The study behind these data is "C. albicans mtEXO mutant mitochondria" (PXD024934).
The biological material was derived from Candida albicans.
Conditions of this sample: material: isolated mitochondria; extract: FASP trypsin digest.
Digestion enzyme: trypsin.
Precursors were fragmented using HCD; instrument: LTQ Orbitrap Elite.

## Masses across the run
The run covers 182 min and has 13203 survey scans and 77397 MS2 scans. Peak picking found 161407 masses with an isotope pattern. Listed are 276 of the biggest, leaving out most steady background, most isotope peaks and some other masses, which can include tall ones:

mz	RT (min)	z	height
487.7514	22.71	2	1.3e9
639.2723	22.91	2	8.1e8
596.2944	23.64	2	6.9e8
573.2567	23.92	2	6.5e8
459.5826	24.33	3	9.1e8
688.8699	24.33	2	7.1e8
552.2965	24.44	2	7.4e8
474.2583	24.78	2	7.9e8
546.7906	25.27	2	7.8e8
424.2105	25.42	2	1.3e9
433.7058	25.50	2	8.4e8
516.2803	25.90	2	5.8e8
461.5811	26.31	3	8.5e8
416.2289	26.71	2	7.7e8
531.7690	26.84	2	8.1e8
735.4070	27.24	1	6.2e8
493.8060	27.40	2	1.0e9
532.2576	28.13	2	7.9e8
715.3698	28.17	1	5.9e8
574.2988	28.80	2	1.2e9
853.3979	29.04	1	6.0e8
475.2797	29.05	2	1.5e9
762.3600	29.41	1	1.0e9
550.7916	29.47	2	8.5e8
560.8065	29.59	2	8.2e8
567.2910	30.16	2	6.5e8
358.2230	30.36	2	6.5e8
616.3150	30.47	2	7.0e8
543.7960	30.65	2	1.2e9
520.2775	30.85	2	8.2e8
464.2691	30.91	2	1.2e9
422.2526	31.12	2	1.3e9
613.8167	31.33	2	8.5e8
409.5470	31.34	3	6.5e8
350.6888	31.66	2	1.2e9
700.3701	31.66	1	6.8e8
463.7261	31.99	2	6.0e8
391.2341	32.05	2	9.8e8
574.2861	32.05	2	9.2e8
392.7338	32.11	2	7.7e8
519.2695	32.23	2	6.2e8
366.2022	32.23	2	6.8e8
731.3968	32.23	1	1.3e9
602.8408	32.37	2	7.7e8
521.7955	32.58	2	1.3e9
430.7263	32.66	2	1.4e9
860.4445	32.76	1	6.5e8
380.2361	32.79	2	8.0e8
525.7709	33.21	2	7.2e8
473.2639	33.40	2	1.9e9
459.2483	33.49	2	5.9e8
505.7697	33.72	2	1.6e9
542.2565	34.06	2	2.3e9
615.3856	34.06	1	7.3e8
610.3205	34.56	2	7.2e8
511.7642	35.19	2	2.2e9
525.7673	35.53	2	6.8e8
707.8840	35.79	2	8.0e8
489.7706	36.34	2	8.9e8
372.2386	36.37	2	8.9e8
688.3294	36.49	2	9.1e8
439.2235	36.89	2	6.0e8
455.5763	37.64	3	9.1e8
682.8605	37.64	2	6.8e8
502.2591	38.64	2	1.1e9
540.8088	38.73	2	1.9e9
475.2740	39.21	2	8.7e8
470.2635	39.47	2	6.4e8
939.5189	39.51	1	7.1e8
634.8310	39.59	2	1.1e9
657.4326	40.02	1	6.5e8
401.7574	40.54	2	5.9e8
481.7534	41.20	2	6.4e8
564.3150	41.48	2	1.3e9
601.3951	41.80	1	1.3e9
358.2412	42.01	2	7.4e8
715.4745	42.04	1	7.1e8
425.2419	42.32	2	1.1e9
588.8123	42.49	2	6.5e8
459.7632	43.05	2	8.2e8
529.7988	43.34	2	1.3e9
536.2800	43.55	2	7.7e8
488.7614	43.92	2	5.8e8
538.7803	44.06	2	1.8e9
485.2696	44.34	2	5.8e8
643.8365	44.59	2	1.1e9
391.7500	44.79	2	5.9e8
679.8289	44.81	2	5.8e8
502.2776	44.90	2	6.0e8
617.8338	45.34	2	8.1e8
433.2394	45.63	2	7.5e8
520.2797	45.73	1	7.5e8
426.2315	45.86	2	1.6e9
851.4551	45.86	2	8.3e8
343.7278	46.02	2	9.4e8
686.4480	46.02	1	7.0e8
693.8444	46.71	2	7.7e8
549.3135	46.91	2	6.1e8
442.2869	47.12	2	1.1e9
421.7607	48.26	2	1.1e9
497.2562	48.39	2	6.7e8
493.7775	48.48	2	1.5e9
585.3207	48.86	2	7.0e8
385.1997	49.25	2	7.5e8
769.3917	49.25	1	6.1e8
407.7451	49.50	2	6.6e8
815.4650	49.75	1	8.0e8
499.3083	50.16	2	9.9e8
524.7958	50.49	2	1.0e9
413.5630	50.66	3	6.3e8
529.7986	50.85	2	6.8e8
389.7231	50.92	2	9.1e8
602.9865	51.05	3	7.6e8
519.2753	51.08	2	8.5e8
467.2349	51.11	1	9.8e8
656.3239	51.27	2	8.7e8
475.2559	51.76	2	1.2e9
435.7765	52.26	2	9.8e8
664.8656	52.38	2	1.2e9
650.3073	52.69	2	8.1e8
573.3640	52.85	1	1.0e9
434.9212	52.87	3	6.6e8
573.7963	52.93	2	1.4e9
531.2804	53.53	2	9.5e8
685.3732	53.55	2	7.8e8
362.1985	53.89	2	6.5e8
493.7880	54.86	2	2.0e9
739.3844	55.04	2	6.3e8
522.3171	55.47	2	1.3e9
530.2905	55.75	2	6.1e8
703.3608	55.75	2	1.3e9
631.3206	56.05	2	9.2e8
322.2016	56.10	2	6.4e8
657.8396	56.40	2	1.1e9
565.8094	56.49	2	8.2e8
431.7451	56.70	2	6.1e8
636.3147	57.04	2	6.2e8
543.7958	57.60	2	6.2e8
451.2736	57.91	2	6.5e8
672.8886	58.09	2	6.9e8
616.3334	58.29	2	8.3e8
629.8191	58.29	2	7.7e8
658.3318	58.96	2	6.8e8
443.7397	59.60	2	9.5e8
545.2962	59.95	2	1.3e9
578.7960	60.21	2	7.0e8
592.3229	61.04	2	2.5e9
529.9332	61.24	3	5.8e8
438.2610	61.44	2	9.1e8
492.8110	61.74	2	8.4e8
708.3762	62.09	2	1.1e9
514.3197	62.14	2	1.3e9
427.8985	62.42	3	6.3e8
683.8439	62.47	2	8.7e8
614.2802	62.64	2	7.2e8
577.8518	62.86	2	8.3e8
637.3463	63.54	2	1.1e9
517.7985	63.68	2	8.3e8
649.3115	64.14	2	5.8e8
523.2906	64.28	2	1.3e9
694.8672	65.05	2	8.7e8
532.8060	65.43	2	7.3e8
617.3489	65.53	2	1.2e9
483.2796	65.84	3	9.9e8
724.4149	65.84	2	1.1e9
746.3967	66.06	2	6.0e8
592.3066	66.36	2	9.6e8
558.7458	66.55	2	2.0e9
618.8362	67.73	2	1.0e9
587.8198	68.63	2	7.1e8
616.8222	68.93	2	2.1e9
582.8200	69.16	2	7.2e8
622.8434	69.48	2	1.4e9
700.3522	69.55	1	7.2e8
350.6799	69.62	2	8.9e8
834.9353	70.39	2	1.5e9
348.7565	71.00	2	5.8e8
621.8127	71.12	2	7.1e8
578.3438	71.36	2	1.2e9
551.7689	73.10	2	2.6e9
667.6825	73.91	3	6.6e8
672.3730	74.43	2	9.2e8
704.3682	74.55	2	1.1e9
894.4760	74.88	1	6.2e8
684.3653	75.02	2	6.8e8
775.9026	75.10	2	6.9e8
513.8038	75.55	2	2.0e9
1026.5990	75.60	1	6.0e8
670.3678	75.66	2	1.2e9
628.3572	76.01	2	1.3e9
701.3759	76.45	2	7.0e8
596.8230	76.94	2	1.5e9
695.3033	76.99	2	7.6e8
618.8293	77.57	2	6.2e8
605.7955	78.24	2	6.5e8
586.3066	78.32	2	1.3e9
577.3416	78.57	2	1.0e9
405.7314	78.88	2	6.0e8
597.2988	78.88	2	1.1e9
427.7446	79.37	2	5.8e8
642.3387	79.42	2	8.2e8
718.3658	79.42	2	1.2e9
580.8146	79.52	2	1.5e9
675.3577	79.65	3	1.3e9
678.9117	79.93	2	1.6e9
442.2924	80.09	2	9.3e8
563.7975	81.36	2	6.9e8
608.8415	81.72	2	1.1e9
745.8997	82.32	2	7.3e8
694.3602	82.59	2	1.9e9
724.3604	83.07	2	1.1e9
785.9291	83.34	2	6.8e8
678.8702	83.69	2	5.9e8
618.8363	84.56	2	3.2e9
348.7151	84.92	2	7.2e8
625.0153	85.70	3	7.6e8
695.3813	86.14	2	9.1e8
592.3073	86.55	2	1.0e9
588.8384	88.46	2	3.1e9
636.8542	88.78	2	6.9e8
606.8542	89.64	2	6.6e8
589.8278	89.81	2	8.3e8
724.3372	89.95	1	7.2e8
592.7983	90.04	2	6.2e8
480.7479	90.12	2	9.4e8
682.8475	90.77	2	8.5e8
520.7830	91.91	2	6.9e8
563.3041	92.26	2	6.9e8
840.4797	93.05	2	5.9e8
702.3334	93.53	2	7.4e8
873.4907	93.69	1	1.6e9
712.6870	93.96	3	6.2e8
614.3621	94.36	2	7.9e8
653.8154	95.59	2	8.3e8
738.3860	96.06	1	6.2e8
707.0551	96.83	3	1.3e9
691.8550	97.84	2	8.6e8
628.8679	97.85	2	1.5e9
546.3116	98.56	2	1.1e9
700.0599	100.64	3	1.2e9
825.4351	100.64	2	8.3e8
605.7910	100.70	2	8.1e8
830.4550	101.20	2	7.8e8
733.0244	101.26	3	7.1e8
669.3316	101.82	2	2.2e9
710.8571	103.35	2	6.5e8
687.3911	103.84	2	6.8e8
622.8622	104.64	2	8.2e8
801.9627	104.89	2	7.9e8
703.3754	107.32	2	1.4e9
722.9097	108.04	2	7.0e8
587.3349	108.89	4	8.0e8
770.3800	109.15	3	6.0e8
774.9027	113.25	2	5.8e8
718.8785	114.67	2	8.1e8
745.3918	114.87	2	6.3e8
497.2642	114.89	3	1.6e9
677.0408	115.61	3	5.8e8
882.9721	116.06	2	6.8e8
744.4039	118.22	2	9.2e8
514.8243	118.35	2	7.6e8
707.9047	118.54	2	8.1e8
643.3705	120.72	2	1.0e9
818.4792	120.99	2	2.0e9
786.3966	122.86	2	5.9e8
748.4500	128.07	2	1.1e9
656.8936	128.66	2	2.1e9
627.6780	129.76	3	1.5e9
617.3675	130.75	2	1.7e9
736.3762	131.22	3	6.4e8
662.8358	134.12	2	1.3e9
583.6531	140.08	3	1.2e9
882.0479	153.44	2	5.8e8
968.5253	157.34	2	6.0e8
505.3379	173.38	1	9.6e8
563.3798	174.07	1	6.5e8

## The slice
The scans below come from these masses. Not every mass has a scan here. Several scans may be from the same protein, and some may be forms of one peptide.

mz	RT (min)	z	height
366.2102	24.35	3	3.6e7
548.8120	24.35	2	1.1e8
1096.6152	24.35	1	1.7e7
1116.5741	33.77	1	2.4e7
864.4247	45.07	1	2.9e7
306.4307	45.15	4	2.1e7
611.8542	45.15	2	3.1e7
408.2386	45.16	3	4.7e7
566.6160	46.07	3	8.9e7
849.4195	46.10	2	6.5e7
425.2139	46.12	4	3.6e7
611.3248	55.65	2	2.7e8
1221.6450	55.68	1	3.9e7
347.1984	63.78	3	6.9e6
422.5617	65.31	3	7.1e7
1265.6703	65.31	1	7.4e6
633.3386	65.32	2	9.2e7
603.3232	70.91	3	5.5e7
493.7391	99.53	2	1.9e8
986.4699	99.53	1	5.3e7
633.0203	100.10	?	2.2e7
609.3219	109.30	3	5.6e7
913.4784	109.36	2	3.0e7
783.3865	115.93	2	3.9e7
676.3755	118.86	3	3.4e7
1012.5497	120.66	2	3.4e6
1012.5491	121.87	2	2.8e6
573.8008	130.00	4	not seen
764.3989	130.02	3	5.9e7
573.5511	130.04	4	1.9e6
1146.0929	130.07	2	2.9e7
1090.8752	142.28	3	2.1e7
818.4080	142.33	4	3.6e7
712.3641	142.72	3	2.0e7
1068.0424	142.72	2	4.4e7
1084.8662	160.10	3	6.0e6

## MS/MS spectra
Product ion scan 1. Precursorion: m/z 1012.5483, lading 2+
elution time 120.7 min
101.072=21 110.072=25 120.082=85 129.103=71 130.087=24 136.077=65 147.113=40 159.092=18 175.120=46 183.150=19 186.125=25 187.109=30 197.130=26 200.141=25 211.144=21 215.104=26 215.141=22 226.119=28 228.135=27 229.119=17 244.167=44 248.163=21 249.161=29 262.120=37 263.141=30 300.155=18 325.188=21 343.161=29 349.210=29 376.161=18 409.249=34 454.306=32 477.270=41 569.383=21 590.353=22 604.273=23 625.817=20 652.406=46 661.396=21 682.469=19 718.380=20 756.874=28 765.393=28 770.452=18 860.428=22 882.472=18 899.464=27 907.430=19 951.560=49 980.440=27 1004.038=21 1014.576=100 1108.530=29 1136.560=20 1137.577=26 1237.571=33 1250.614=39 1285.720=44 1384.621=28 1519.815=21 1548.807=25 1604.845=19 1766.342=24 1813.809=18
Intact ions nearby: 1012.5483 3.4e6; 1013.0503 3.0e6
Marked peaks: 147.113 y1; 248.163 y2; 349.210 y3; 477.270 y5; 590.353 y6; 661.396 y7; 262.120 b2; 860.428 b7; 1136.560 b9; 1250.614 b10; 625.817 b10^2+; 1604.845 b14; 129.103 y1-H2O; 130.087 y1-NH3; 1004.038 p-NH3^2+; 120.082 F immonium; 136.077 Y immonium
First choice: FNDRDVILYNIALGATTK [confident, 99%]

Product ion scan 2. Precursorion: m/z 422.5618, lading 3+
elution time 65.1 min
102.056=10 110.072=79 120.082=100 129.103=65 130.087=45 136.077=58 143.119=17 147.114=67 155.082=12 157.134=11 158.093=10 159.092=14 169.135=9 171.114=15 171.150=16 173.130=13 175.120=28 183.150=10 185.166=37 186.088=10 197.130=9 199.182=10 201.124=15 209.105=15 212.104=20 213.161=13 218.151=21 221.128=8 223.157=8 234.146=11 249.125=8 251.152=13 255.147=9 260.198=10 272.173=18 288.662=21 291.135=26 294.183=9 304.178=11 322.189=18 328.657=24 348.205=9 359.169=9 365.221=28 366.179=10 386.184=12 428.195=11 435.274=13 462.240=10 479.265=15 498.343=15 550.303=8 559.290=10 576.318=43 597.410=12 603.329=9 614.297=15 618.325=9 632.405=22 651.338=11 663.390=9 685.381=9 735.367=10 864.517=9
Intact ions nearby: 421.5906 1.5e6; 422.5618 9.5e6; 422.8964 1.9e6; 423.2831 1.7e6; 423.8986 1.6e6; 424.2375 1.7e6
Marked peaks: 147.114 y1; 218.151 y2; 365.221 y3; 479.265 y4; 576.318 y5; 288.662 y5^2+; 212.104 b2; 129.103 y1-H2O; 130.087 y1-NH3; 201.124 y2-NH3; 559.290 y5-NH3; 348.205 internal PLH; 366.179 internal HID; 110.072 H immonium; 120.082 F immonium
First choice: NPLHIDPNFAK [confident, 99%]

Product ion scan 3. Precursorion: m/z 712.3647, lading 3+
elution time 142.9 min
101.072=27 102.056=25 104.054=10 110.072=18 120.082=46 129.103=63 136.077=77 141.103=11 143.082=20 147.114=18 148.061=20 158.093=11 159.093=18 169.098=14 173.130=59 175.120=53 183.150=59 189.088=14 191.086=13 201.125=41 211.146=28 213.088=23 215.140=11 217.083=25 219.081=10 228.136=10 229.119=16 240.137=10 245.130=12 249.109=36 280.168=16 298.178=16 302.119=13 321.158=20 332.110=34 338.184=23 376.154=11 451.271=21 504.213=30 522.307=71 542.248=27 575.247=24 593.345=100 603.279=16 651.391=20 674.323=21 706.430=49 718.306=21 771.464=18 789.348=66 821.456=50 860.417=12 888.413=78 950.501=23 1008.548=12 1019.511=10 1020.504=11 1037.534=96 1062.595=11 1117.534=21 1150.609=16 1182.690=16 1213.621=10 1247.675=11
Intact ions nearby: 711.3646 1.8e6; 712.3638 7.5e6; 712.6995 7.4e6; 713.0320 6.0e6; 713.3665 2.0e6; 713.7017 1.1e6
Marked peaks: 175.120 y1; 338.184 y2; 451.271 y3; 522.307 y4; 593.345 y5; 706.430 y6; 821.456 y7; 950.501 y8; 1037.534 y9; 1150.609 y10; 1247.675 y11; 169.098 b2; 575.247 b5; 674.323 b6; 789.348 b7; 888.413 b8; 158.093 y1-NH3; 321.158 y2-NH3; 1020.504 y9-NH3; 141.103 a2; 860.417 a8; 143.082 internal AA; 173.130 internal IS-CO; 183.150 internal PI-CO; 189.088 internal SE-CO; 201.125 internal IS; 211.146 internal PI; 213.088 internal PD; 217.083 internal SE; 228.136 internal QV; 229.119 internal DL; 280.168 internal PIS-H2O; 298.178 internal PIS; 332.110 internal SED; 376.154 internal PDY; 504.213 internal PDYQ; 542.248 internal PISED; 603.279 internal PDYQV; 718.306 internal PDYQVD; 101.072 Q immonium; 102.056 E immonium; 136.077 Y immonium
First choice: APDYQVDVPISEDLAALYR [confident, 99%]

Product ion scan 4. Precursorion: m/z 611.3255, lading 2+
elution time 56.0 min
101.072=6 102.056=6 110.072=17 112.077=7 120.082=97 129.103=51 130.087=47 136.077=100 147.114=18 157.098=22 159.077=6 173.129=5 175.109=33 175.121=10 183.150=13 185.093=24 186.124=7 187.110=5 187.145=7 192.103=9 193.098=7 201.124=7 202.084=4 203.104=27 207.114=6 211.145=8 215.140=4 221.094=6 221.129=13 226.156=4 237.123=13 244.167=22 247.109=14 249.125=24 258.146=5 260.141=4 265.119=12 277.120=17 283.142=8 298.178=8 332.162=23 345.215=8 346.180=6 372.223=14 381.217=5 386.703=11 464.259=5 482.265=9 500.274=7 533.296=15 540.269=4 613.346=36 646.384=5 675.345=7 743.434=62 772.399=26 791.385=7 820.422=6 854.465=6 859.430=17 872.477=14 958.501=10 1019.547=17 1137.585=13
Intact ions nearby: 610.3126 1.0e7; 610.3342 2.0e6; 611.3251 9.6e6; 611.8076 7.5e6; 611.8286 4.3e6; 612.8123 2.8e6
Marked peaks: 147.114 y1; 244.167 y2; 345.215 y3; 533.296 y5; 646.384 y6; 743.434 y7; 372.223 y7^2+; 872.477 y8; 1019.547 y9; 203.104 b2; 129.103 y1-H2O; 130.087 y1-NH3; 226.156 y2-H2O; 258.146 y5-H2O^2+; 854.465 y8-H2O; 185.093 b2-H2O; 332.162 b3-H2O; 859.430 b8-H2O; 175.109 a2; 173.129 internal IS-CO; 183.150 internal PI-CO; 201.124 internal IS; 211.145 internal PI; 221.129 internal TF-CO; 249.125 internal TF; 277.120 internal FE; 298.178 internal PIS; 500.274 internal PISTT; 102.056 E immonium; 120.082 F immonium
First choice: TTFEPISTTPK [confident, 99%]

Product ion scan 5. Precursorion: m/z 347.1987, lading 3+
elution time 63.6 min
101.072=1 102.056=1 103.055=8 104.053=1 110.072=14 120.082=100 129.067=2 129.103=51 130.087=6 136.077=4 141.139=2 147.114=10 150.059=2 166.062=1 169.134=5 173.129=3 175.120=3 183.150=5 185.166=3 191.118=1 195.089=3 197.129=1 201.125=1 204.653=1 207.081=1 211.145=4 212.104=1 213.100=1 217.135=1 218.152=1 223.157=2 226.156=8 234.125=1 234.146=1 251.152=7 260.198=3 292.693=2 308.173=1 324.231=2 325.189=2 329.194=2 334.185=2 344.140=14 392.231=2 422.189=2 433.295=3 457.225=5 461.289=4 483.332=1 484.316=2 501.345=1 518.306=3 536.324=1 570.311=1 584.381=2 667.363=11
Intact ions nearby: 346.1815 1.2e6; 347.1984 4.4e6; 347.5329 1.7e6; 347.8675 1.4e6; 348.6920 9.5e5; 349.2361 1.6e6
Marked peaks: 150.059 y1; 207.081 y2; 344.140 y3; 457.225 y4; 570.311 y5; 667.363 y6; 334.185 y6^2+; 217.135 a2; 183.150 internal PI-CO; 195.089 internal HG; 211.145 internal PI; 223.157 internal LH-CO; 226.156 internal PK; 251.152 internal LH; 308.173 internal LHG; 324.231 internal PIL; 461.289 internal PILH; 104.053 M immonium; 110.072 H immonium; 120.082 F immonium
First choice: FPKPILHGM [probable, 95%]

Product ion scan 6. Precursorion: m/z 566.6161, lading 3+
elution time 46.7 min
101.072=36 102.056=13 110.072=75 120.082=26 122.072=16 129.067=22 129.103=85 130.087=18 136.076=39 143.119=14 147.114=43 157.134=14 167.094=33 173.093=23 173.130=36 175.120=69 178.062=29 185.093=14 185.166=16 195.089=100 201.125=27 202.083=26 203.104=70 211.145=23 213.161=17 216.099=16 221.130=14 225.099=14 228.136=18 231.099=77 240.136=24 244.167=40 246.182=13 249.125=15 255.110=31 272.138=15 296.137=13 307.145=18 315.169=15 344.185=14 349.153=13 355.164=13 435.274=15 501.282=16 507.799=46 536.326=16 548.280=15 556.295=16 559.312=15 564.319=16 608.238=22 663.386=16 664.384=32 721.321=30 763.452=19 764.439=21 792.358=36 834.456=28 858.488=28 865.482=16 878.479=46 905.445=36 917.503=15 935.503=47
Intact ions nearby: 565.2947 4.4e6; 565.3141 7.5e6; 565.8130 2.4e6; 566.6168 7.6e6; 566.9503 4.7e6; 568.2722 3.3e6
Marked peaks: 175.120 y1; 435.274 y3; 564.319 y4; 663.386 y5; 764.439 y6; 865.482 y7; 129.067 b2; 228.136 b3; 315.169 b4; 101.072 a2; 102.056 E immonium; 110.072 H immonium; 120.082 F immonium
First choice: GAVSHDEHTTVEFIR [confident, 99%]

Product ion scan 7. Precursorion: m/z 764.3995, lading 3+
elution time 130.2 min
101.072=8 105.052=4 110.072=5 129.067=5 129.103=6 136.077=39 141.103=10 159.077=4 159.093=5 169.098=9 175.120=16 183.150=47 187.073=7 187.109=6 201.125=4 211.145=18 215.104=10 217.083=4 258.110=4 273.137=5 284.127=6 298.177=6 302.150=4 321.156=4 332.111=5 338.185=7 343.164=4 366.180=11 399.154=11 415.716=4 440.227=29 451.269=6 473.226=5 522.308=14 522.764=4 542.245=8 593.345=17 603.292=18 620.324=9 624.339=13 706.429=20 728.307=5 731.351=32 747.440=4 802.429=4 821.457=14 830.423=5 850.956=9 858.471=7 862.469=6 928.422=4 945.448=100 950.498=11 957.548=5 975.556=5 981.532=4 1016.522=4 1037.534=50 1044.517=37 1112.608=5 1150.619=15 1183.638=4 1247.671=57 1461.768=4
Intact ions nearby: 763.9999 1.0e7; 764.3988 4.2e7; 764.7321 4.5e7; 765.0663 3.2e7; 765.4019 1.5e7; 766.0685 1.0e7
Against scan 3, this peptide measures about 156.10 Da heavier. The peaks in common include scan 3's y4, y5, y6, y7, y8, y9, y10 and y11. Moved by the same mass: scan 3's b5 to 731.351 (b6 here), b6 to 830.423 (b7 here), b7 to 945.448 (b8 here), b8 to 1044.517 (b9 here).
Marked peaks: 175.120 y1; 338.185 y2; 451.269 y3; 522.308 y4; 593.345 y5; 706.429 y6; 821.457 y7; 950.498 y8; 1037.534 y9; 1150.619 y10; 1247.671 y11; 624.339 y11^2+; 1461.768 y13; 440.227 b4; 603.292 b5; 302.150 b5^2+; 731.351 b6; 366.180 b6^2+; 830.423 b7; 415.716 b7^2+; 945.448 b8; 473.226 b8^2+; 1044.517 b9; 522.764 b9^2+; 321.156 y2-NH3; 928.422 b8-NH3; 802.429 a7; 1016.522 a9; 141.103 internal AP-CO; 169.098 internal AP; 183.150 internal PI-CO; 187.109 internal VD-CO; 201.125 internal IS; 211.145 internal PI; 215.104 internal VD; 217.083 internal SE; 284.127 internal APD; 298.177 internal PIS; 332.111 internal SED; 343.164 internal QVD; 542.245 internal PISED; 101.072 Q immonium; 136.077 Y immonium
First choice: RAPDYQVDVPISEDLAALYR [confident, 99%]

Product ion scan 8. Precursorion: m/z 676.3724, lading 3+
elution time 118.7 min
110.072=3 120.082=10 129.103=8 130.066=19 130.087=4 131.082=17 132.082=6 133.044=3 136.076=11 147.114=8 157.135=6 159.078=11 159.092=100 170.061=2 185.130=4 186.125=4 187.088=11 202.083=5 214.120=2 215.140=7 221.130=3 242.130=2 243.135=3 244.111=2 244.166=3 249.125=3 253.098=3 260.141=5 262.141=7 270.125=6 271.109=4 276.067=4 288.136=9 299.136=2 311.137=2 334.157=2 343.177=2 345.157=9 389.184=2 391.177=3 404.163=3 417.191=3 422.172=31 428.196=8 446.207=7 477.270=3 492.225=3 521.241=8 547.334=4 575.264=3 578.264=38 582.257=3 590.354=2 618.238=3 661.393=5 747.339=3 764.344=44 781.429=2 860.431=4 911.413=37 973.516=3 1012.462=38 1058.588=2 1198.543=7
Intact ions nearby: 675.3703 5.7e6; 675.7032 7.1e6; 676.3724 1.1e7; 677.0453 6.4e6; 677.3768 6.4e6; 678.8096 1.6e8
Marked peaks: 147.114 y1; 477.270 y5; 590.354 y6; 661.393 y7; 860.431 b7; 973.516 b8; 129.103 y1-H2O; 130.087 y1-NH3; 244.111 b2-H2O; 120.082 F immonium; 136.076 Y immonium
First choice: FNDRDVILYNIALGATTK picked at isotope +3 [probable, 90%]

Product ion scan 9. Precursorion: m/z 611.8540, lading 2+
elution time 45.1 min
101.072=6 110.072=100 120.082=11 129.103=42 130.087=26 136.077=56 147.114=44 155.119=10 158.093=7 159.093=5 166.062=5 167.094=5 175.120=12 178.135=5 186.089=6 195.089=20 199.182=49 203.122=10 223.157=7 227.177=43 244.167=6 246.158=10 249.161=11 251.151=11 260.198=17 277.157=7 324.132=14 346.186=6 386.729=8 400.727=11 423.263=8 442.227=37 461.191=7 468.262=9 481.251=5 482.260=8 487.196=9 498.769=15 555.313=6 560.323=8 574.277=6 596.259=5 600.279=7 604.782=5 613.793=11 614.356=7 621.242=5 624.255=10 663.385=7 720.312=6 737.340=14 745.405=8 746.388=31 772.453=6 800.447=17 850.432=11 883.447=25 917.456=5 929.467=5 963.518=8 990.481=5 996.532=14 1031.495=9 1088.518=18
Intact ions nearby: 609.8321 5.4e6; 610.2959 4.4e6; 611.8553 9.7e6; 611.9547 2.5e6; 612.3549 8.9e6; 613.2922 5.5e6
Marked peaks: 147.114 y1; 260.198 y2; 423.263 y3; 560.323 y4; 746.388 y6; 883.447 y7; 442.227 y7^2+; 996.532 y8; 498.769 y8^2+; 555.313 y9^2+; 227.177 b2; 663.385 b6; 800.447 b7; 400.727 b7^2+; 963.518 b8; 482.260 b8^2+; 129.103 y1-H2O; 130.087 y1-NH3; 199.182 a2; 772.453 a7; 167.094 internal HG-CO; 195.089 internal HG; 223.157 internal LH-CO; 249.161 internal YL-CO; 251.151 internal LH; 277.157 internal YL; 324.132 internal HGE; 461.191 internal HGEH; 487.196 internal GEHY; 110.072 H immonium; 136.077 Y immonium
First choice: LLLHGEHYLK [confident, 99%]

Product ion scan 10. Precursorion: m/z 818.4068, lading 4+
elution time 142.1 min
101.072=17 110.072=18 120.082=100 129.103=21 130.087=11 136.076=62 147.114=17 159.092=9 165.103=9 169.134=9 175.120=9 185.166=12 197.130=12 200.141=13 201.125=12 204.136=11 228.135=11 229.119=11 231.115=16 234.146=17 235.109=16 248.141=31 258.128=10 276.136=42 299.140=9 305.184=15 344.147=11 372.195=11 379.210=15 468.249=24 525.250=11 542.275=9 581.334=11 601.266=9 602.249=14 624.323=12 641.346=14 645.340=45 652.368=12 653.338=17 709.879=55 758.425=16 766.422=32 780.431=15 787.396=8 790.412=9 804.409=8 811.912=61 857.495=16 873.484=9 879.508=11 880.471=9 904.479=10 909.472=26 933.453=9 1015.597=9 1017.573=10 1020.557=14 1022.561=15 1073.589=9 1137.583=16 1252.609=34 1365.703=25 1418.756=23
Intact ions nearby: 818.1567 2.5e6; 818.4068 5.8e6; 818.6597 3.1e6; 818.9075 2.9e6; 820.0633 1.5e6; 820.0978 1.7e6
Marked peaks: 147.114 y1; 204.136 y2; 653.338 y6; 766.422 y7; 879.508 y8; 1073.589 y10; 1418.756 y13; 709.879 y13^2+; 379.210 b3; 542.275 b4; 641.346 b5; 804.409 b6; 933.453 b7; 1252.609 b21^2+; 129.103 y1-H2O; 130.087 y1-NH3; 525.250 b4-NH3; 624.323 b5-NH3; 101.072 a1; 200.141 internal QV-CO; 228.135 internal QV; 248.141 internal FQ-CO; 276.136 internal FQ; 110.072 H immonium; 120.082 F immonium; 136.076 Y immonium
First choice: QLHYVYENDSDFQVIPTFGHLITFNSGK picked at isotope +1 [probable, 85%]

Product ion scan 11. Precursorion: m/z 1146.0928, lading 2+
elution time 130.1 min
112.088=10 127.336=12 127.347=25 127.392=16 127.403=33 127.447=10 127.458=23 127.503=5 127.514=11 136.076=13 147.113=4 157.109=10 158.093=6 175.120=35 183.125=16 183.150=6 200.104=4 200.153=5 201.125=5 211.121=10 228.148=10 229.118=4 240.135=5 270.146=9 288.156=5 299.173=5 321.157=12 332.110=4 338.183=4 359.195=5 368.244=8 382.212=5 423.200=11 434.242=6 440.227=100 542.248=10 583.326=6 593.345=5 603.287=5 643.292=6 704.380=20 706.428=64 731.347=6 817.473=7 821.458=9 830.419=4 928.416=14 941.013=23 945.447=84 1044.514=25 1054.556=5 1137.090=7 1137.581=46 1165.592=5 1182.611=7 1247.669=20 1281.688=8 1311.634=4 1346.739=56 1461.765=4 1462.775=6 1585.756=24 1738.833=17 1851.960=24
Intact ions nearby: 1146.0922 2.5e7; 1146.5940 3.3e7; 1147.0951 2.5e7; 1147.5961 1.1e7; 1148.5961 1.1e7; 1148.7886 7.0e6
Same neutral mass as scan 7, in a different charge state and at about the same time. The peaks in common include that scan's b9, y1, y2, y5, y6, y7, y11 and y13.
Marked peaks: 175.120 y1; 338.183 y2; 593.345 y5; 706.428 y6; 821.458 y7; 1247.669 y11; 1346.739 y12; 1461.765 y13; 1851.960 y16; 228.148 b2; 440.227 b4; 603.287 b5; 731.347 b6; 830.419 b7; 945.447 b8; 1044.514 b9; 1585.756 b14; 157.109 y1-H2O; 158.093 y1-NH3; 321.157 y2-NH3; 434.242 y3-NH3; 211.121 b2-NH3; 423.200 b4-NH3; 928.416 b8-NH3; 200.153 a2; 1137.090 p-H2O^2+; 1137.581 p-NH3^2+; 201.125 internal IS; 229.118 internal DL; 332.110 internal SED; 542.248 internal PISED; 112.088 R-NH3 immonium; 136.076 Y immonium; 1462.775 y13 isotope
First choice: RAPDYQVDVPISEDLAALYR [confident, 99%]

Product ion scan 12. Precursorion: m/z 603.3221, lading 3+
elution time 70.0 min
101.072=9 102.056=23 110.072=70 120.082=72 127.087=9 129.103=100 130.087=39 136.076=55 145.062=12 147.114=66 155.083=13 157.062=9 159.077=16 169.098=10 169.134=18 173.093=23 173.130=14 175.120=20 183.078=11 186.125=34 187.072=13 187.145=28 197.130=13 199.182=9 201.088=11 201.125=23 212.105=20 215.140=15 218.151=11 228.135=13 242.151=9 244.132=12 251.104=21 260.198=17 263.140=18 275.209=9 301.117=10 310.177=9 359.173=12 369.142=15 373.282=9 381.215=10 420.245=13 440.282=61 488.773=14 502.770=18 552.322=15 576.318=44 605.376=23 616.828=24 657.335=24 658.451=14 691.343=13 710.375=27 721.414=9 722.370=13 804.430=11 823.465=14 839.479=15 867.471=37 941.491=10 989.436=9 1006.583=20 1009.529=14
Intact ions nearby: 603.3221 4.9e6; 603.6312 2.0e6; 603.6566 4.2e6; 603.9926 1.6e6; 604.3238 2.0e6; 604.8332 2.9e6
Against scan 2, this peptide measures about 542.28 Da heavier. The peaks in common include that scan's y1, y2 and y5.
Marked peaks: 147.114 y1; 218.151 y2; 576.318 y5; 691.343 y6; 804.430 y7; 941.491 y8; 215.140 b2; 657.335 b6; 867.471 b8; 502.770 b9^2+; 616.828 b11^2+; 722.370 b13^2+; 129.103 y1-H2O; 130.087 y1-NH3; 201.125 y2-NH3; 197.130 b2-H2O; 187.145 a2; 839.479 a8; 159.077 internal TG; 212.105 internal NP; 359.173 internal PNF; 110.072 H immonium; 120.082 F immonium
First choice: LTGDRNPLHIDPNFAK [confident, 99%]

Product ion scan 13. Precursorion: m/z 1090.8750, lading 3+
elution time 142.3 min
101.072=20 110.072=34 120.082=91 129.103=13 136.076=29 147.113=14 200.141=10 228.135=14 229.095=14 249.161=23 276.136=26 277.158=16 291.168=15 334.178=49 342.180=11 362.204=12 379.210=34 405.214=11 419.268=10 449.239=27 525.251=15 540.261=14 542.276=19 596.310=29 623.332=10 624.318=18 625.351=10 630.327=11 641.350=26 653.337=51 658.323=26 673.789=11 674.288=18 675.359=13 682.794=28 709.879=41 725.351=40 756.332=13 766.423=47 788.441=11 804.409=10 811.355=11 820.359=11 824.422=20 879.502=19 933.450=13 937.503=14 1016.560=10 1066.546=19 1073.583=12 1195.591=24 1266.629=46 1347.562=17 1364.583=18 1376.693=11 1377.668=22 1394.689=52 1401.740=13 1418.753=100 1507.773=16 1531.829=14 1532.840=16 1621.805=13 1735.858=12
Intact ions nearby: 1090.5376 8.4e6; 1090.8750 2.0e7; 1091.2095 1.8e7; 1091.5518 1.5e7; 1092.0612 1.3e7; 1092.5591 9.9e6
Marked peaks: 147.113 y1; 291.168 y3; 405.214 y4; 653.337 y6; 766.423 y7; 879.502 y8; 1016.560 y9; 1073.583 y10; 1418.753 y13; 709.879 y13^2+; 1531.829 y14; 379.210 b3; 542.276 b4; 641.350 b5; 804.409 b6; 933.450 b7; 1364.583 b11; 682.794 b11^2+; 756.332 b12^2+; 820.359 b13^2+; 129.103 y1-H2O; 1401.740 y13-NH3; 525.251 b4-NH3; 623.332 b5-H2O; 624.318 b5-NH3; 1347.562 b11-NH3; 673.789 b11-H2O^2+; 674.288 b11-NH3^2+; 811.355 b13-H2O^2+; 101.072 a1; 200.141 internal QV-CO; 228.135 internal QV; 276.136 internal FQ; 540.261 internal PTFGH; 110.072 H immonium; 120.082 F immonium; 136.076 Y immonium; 1532.840 y14 isotope
First choice: QLHYVYENDSDFQVIPTFGHLITFNSGK picked at isotope +1 [confident, 99%]

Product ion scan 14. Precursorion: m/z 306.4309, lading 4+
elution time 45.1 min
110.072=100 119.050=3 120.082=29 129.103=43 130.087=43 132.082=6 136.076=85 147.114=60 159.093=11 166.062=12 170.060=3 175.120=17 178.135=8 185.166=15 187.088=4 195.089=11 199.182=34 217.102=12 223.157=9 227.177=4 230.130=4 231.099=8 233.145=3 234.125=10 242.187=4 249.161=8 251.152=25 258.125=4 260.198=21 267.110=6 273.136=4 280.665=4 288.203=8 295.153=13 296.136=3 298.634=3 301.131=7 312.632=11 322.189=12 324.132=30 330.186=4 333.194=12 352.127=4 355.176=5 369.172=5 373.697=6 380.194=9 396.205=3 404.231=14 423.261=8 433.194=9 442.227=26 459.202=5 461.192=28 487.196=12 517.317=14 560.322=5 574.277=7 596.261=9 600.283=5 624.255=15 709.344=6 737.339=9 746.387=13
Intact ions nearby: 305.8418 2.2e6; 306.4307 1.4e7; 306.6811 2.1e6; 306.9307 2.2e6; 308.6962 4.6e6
The same neutral mass as scan 9, at another charge and at about the same time. Shared peaks include scan 9's b2, y1, y2, y3, y4, y6 and y7^2+.
Marked peaks: 147.114 y1; 260.198 y2; 423.261 y3; 560.322 y4; 280.665 y4^2+; 746.387 y6; 373.697 y6^2+; 442.227 y7^2+; 295.153 y7^3+; 227.177 b2; 129.103 y1-H2O; 130.087 y1-NH3; 242.187 y2-H2O; 199.182 a2; 195.089 internal HG; 223.157 internal LH-CO; 251.152 internal LH; 267.110 internal EH; 273.136 internal HY-CO; 301.131 internal HY; 324.132 internal HGE; 461.192 internal HGEH; 487.196 internal GEHY; 110.072 H immonium; 136.076 Y immonium
First choice: LLLHGEHYLK [confident, 99%]

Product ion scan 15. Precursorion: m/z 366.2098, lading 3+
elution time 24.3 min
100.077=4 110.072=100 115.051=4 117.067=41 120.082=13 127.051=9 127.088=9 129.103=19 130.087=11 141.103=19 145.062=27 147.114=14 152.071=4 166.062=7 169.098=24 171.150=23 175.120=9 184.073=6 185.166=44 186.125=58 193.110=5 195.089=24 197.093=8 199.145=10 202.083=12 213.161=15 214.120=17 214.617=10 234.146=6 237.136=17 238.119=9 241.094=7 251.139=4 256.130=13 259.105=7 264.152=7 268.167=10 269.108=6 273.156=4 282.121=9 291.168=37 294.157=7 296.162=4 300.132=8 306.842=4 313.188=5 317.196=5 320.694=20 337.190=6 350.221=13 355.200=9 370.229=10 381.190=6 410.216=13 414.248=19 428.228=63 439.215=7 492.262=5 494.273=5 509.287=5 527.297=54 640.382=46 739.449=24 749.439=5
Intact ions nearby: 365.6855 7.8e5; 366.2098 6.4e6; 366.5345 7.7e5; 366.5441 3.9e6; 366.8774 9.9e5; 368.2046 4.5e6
Marked peaks: 147.114 y1; 234.146 y2; 291.168 y3; 428.228 y4; 214.617 y4^2+; 527.297 y5; 264.152 y5^2+; 640.382 y6; 320.694 y6^2+; 739.449 y7; 370.229 y7^2+; 145.062 b2; 259.105 b3; 129.103 y1-H2O; 130.087 y1-NH3; 273.156 y3-H2O; 410.216 y4-H2O; 509.287 y5-H2O; 127.051 b2-H2O; 241.094 b3-H2O; 117.067 a2; 171.150 internal VV-CO; 184.073 internal SN-H2O; 185.166 internal VI-CO; 186.125 internal NV-CO; 195.089 internal HG; 199.145 internal VV; 202.083 internal SN; 213.161 internal VI; 214.120 internal NV; 237.136 internal VH; 282.121 internal HGS; 294.157 internal VHG; 313.188 internal NVV; 350.221 internal IVH; 381.190 internal VHGS; 110.072 H immonium
First choice: GSNVVIVHGSK [confident, 99%]

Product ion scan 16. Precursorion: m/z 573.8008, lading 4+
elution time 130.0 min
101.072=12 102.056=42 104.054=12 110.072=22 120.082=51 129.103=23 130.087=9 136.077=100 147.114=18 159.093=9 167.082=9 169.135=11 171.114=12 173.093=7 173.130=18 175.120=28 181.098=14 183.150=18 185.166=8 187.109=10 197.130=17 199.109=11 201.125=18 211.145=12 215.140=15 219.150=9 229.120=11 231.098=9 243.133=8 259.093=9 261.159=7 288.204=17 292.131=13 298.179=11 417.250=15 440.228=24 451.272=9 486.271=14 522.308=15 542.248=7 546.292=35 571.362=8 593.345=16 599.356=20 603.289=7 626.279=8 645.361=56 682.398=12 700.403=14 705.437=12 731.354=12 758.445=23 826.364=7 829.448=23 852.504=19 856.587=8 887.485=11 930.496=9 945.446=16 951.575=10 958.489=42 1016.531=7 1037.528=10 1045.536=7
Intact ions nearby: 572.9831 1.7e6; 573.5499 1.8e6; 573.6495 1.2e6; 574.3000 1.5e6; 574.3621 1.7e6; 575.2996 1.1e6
Marked peaks: 175.120 y1; 451.272 y3; 522.308 y4; 593.345 y5; 1037.528 y9; 440.228 b4; 603.289 b5; 731.354 b6; 945.446 b8; 298.179 internal PIS; 542.248 internal PISED; 101.072 Q immonium; 102.056 E immonium; 136.077 Y immonium
First choice: RAPDYQVDVPISEDLAALYR picked at isotope +1 [probable, 90%]

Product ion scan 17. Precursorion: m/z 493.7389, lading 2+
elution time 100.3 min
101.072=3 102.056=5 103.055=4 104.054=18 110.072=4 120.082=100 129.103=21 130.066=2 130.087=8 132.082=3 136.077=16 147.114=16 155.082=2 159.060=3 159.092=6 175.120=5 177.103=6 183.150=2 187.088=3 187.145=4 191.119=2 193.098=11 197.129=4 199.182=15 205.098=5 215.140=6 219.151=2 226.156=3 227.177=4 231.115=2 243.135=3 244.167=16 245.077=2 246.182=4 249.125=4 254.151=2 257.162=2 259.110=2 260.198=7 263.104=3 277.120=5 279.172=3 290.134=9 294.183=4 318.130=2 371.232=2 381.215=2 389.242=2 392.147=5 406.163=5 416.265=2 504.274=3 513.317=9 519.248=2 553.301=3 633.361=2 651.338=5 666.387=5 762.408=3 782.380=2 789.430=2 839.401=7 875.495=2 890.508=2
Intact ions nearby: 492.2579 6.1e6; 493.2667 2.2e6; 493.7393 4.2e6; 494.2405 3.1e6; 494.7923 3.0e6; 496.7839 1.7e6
Marked peaks: 147.114 y1; 260.198 y2; 389.242 y3; 504.274 y4; 651.338 y5; 782.380 y6; 839.401 y7; 205.098 b2; 129.103 y1-H2O; 130.087 y1-NH3; 371.232 y3-H2O; 187.088 b2-H2O; 318.130 b3-H2O; 177.103 a2; 215.140 internal EI-CO; 243.135 internal EI; 245.077 internal DE; 263.104 internal FD; 392.147 internal FDE; 102.056 E immonium; 104.054 M immonium; 120.082 F immonium
First choice: FGMFDEIK [confident, 99%]

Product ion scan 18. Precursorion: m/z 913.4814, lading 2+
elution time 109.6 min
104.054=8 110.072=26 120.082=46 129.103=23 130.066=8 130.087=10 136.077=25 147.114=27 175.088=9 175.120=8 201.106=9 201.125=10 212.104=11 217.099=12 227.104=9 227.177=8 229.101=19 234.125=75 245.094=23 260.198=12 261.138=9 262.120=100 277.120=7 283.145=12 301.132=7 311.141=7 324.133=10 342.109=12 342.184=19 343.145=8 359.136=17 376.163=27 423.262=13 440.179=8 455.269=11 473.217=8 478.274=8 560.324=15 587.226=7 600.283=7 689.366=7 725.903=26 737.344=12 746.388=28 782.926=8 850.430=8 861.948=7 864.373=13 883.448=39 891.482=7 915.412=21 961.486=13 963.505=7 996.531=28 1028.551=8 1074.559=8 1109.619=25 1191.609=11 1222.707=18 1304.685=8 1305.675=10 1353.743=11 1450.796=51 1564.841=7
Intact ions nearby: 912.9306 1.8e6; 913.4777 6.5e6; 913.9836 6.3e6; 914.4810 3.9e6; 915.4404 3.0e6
Against scan 14, this peptide measures about 603.25 Da heavier. The peaks in common include that scan's y1, y2, y3, y4 and y6.
Marked peaks: 147.114 y1; 260.198 y2; 423.262 y3; 560.324 y4; 689.366 y5; 746.388 y6; 883.448 y7; 996.531 y8; 1109.619 y9; 1222.707 y10; 1353.743 y11; 1450.796 y12; 725.903 y12^2+; 1564.841 y13; 782.926 y13^2+; 262.120 b2; 376.163 b3; 473.217 b4; 129.103 y1-H2O; 130.087 y1-NH3; 245.094 b2-NH3; 359.136 b3-NH3; 587.226 b5-NH3; 234.125 a2; 201.106 internal PM-CO; 212.104 internal NP; 227.177 internal LL; 229.101 internal PM; 301.132 internal HY; 324.133 internal HGE; 342.184 internal PML; 343.145 internal NPM; 455.269 internal PMLL; 104.054 M immonium; 110.072 H immonium; 120.082 F immonium; 136.077 Y immonium
First choice: NFNPMLLLHGEHYLK [confident, 99%]

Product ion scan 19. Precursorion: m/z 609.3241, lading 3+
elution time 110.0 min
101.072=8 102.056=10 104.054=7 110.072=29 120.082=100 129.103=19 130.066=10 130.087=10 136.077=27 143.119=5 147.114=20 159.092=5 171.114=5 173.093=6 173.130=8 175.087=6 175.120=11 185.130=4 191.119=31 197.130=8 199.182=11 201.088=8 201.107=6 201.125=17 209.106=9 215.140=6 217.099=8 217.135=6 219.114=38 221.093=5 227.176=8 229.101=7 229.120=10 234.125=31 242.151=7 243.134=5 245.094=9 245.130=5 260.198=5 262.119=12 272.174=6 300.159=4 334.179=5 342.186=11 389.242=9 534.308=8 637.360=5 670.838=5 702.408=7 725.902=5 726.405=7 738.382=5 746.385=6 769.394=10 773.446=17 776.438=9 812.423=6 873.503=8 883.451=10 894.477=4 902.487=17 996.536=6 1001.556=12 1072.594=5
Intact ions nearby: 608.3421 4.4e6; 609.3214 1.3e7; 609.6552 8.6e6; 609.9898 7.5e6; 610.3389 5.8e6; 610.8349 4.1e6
Same neutral mass as scan 18, in a different charge state and at about the same time. The peaks in common include scan 18's b2, y1, y2, y6, y7, y8 and y12^2+.
Marked peaks: 147.114 y1; 260.198 y2; 746.385 y6; 883.451 y7; 996.536 y8; 725.902 y12^2+; 262.119 b2; 129.103 y1-H2O; 130.087 y1-NH3; 245.094 b2-NH3; 812.423 b7-H2O; 234.125 a2; 342.186 internal PML; 102.056 E immonium; 104.054 M immonium; 110.072 H immonium; 120.082 F immonium; 136.077 Y immonium; 726.405 y12^2+ isotope
First choice: NFNPMLLLHGEHYLK [confident, 99%]

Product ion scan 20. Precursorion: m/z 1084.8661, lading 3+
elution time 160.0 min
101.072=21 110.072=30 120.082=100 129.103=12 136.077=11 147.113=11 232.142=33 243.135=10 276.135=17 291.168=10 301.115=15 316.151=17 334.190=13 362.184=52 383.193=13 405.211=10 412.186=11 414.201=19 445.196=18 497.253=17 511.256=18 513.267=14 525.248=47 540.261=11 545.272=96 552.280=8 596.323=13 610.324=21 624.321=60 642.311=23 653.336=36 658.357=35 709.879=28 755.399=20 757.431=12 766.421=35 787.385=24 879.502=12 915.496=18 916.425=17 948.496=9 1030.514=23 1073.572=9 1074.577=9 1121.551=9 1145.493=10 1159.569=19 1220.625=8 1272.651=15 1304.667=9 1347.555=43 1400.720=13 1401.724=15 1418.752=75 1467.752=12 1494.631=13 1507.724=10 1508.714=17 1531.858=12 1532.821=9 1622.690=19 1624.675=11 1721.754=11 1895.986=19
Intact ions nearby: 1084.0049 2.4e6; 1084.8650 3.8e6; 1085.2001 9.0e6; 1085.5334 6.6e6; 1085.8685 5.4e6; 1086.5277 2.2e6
Marked peaks: 147.113 y1; 291.168 y3; 405.211 y4; 552.280 y5; 653.336 y6; 766.421 y7; 879.502 y8; 1073.572 y10; 1418.752 y13; 709.879 y13^2+; 362.184 b3; 525.248 b4; 624.321 b5; 787.385 b6; 916.425 b7; 1145.493 b9; 1347.555 b11; 1494.631 b12; 1622.690 b13; 1721.754 b14; 129.103 y1-H2O; 1304.667 y12-NH3; 1401.724 y13-NH3; 334.190 a3; 497.253 a4; 596.323 a5; 276.135 internal FQ; 540.261 internal PTFGH; 101.072 Q immonium; 110.072 H immonium; 120.082 F immonium; 136.077 Y immonium; 1074.577 y10 isotope
First choice: [Gln->pyro-Glu]-QLHYVYENDSDFQVIPTFGHLITFNSGK [confident, 99%]

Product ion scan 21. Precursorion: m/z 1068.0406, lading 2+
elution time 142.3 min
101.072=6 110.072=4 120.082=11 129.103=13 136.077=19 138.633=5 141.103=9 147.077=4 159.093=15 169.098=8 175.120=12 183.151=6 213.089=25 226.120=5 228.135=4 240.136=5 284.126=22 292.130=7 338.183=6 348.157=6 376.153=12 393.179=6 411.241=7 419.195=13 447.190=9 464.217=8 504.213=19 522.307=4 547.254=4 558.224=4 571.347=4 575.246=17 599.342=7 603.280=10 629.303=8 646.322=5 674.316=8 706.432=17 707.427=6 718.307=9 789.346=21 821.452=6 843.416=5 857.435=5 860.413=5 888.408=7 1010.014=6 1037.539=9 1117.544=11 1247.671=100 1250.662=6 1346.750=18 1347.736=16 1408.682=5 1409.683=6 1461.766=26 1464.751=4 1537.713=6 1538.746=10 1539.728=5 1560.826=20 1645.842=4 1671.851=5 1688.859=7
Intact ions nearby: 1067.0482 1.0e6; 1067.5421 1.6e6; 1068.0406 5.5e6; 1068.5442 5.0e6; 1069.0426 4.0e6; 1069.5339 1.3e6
The same neutral mass as scan 3, in a different charge state. Shared peaks include scan 3's b8, y1, y2, y4, y6, y7, y9 and y11.
Marked peaks: 175.120 y1; 338.183 y2; 522.307 y4; 706.432 y6; 821.452 y7; 1037.539 y9; 1247.671 y11; 1346.750 y12; 1461.766 y13; 1560.826 y14; 1688.859 y15; 169.098 b2; 284.126 b3; 447.190 b4; 575.246 b5; 674.316 b6; 789.346 b7; 888.408 b8; 1671.851 y15-NH3; 558.224 b5-NH3; 141.103 a2; 419.195 a4; 547.254 a5; 646.322 a6; 213.089 internal PD; 228.135 internal QV; 292.130 internal YQ; 376.153 internal PDY; 504.213 internal PDYQ; 603.280 internal PDYQV; 718.307 internal PDYQVD; 101.072 Q immonium; 136.077 Y immonium
First choice: APDYQVDVPISEDLAALYR [confident, 99%]

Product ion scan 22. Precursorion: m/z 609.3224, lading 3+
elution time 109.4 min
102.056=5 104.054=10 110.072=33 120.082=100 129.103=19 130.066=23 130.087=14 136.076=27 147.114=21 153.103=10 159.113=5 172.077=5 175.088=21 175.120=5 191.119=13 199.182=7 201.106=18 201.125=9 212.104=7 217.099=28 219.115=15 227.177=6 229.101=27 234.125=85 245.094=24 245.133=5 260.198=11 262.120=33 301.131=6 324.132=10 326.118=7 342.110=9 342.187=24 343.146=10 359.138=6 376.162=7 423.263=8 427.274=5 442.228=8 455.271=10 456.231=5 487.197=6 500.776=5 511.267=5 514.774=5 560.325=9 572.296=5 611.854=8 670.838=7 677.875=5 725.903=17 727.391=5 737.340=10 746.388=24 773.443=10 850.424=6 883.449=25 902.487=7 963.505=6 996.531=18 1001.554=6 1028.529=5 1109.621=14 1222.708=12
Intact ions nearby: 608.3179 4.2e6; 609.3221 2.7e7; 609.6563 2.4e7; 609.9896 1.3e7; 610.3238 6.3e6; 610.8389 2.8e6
Same neutral mass as scan 18, at another charge and at about the same time. Recurring here: scan 18's y3, y4, y6, y7, y8, y9, y10 and y12^2+.
Marked peaks: 147.114 y1; 260.198 y2; 423.263 y3; 560.325 y4; 746.388 y6; 883.449 y7; 442.228 y7^2+; 996.531 y8; 1109.621 y9; 1222.708 y10; 611.854 y10^2+; 725.903 y12^2+; 262.120 b2; 376.162 b3; 129.103 y1-H2O; 130.087 y1-NH3; 245.094 b2-NH3; 359.138 b3-NH3; 234.125 a2; 199.182 internal LL-CO; 201.106 internal PM-CO; 212.104 internal NP; 227.177 internal LL; 229.101 internal PM; 245.133 internal ML; 301.131 internal HY; 324.132 internal HGE; 342.187 internal PML; 343.146 internal NPM; 455.271 internal PMLL; 456.231 internal NPML; 487.197 internal GEHY; 102.056 E immonium; 104.054 M immonium; 110.072 H immonium; 120.082 F immonium; 136.076 Y immonium
First choice: NFNPMLLLHGEHYLK [confident, 99%]

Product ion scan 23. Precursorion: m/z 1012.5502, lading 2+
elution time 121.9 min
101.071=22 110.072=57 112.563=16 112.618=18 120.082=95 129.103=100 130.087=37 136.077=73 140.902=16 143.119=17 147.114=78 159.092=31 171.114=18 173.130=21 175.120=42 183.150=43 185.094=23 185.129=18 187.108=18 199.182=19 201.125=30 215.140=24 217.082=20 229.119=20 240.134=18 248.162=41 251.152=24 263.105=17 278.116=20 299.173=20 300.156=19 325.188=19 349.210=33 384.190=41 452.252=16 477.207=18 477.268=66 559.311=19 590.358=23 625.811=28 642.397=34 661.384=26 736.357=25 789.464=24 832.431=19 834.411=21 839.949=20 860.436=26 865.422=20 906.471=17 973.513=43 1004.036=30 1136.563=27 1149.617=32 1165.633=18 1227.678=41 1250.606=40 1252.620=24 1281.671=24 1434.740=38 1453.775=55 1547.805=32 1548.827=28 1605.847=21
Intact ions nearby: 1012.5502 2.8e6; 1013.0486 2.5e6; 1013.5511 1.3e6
Same precursor as scan 1. The peaks in common include that scan's b10, b10^2+, y1, y2, y3, y5, y6 and y7.
Marked peaks: 147.114 y1; 248.162 y2; 349.210 y3; 477.268 y5; 590.358 y6; 661.384 y7; 860.436 b7; 973.513 b8; 1136.563 b9; 1250.606 b10; 625.811 b10^2+; 1434.740 b12; 1547.805 b13; 129.103 y1-H2O; 130.087 y1-NH3; 832.431 a7; 1004.036 p-NH3^2+; 299.173 internal NIA; 120.082 F immonium; 136.077 Y immonium
First choice: FNDRDVILYNIALGATTK [confident, 99%]

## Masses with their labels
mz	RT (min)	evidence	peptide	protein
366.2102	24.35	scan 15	GSNVVIVHGSK	FOX2
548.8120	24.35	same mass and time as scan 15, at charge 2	GSNVVIVHGSK	FOX2
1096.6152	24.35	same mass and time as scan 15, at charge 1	GSNVVIVHGSK	FOX2
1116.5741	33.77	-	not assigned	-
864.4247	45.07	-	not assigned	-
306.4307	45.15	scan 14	LLLHGEHYLK	FOX2
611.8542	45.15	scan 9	LLLHGEHYLK	FOX2
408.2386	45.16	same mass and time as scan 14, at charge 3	LLLHGEHYLK	FOX2
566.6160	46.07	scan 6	GAVSHDEHTTVEFIR	FOX2
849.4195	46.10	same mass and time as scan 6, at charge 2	GAVSHDEHTTVEFIR	FOX2
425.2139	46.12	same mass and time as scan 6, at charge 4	GAVSHDEHTTVEFIR	FOX2
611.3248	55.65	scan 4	TTFEPISTTPK	FOX2
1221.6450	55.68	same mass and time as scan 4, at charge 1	TTFEPISTTPK	FOX2
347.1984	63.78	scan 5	FPKPILHGM	FOX2
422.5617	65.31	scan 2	NPLHIDPNFAK	FOX2
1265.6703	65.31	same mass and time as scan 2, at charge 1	NPLHIDPNFAK	FOX2
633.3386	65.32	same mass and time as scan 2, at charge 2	NPLHIDPNFAK	FOX2
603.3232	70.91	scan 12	LTGDRNPLHIDPNFAK	FOX2
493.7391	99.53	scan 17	FGMFDEIK	FOX2
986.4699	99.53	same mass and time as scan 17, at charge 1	FGMFDEIK	FOX2
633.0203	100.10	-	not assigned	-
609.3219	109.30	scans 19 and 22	NFNPMLLLHGEHYLK	FOX2
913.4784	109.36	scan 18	NFNPMLLLHGEHYLK	FOX2
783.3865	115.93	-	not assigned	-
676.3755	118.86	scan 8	FNDRDVILYNIALGATTK picked at isotope +3	FOX2
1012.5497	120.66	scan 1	FNDRDVILYNIALGATTK	FOX2
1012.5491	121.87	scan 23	FNDRDVILYNIALGATTK	FOX2
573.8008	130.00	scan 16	RAPDYQVDVPISEDLAALYR picked at isotope +1	FOX2
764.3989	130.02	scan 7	RAPDYQVDVPISEDLAALYR	FOX2
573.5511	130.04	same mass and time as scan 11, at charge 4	RAPDYQVDVPISEDLAALYR	FOX2
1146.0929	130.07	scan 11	RAPDYQVDVPISEDLAALYR	FOX2
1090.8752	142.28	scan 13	QLHYVYENDSDFQVIPTFGHLITFNSGK picked at isotope +1	FOX2
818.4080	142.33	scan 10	QLHYVYENDSDFQVIPTFGHLITFNSGK picked at isotope +1	FOX2
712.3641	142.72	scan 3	APDYQVDVPISEDLAALYR	FOX2
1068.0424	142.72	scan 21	APDYQVDVPISEDLAALYR	FOX2
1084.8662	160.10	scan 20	[Gln->pyro-Glu]-QLHYVYENDSDFQVIPTFGHLITFNSGK	FOX2

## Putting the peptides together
- Scans 1, 2, 3, 4, 5, 6, 7, 8, 9, 10, 11, 12, 13, 14, 15, 16, 17, 18, 19, 20, 21, 22 and 23: 13 peptides of Peroxisomal hydratase-dehydrogenase-epimerase (FOX2, A0A1D8PJ13). These scans cover residues 557-571, 635-680, 691-705, 719-740, 785-820, 824-832 and 846-853 of its 906 residues.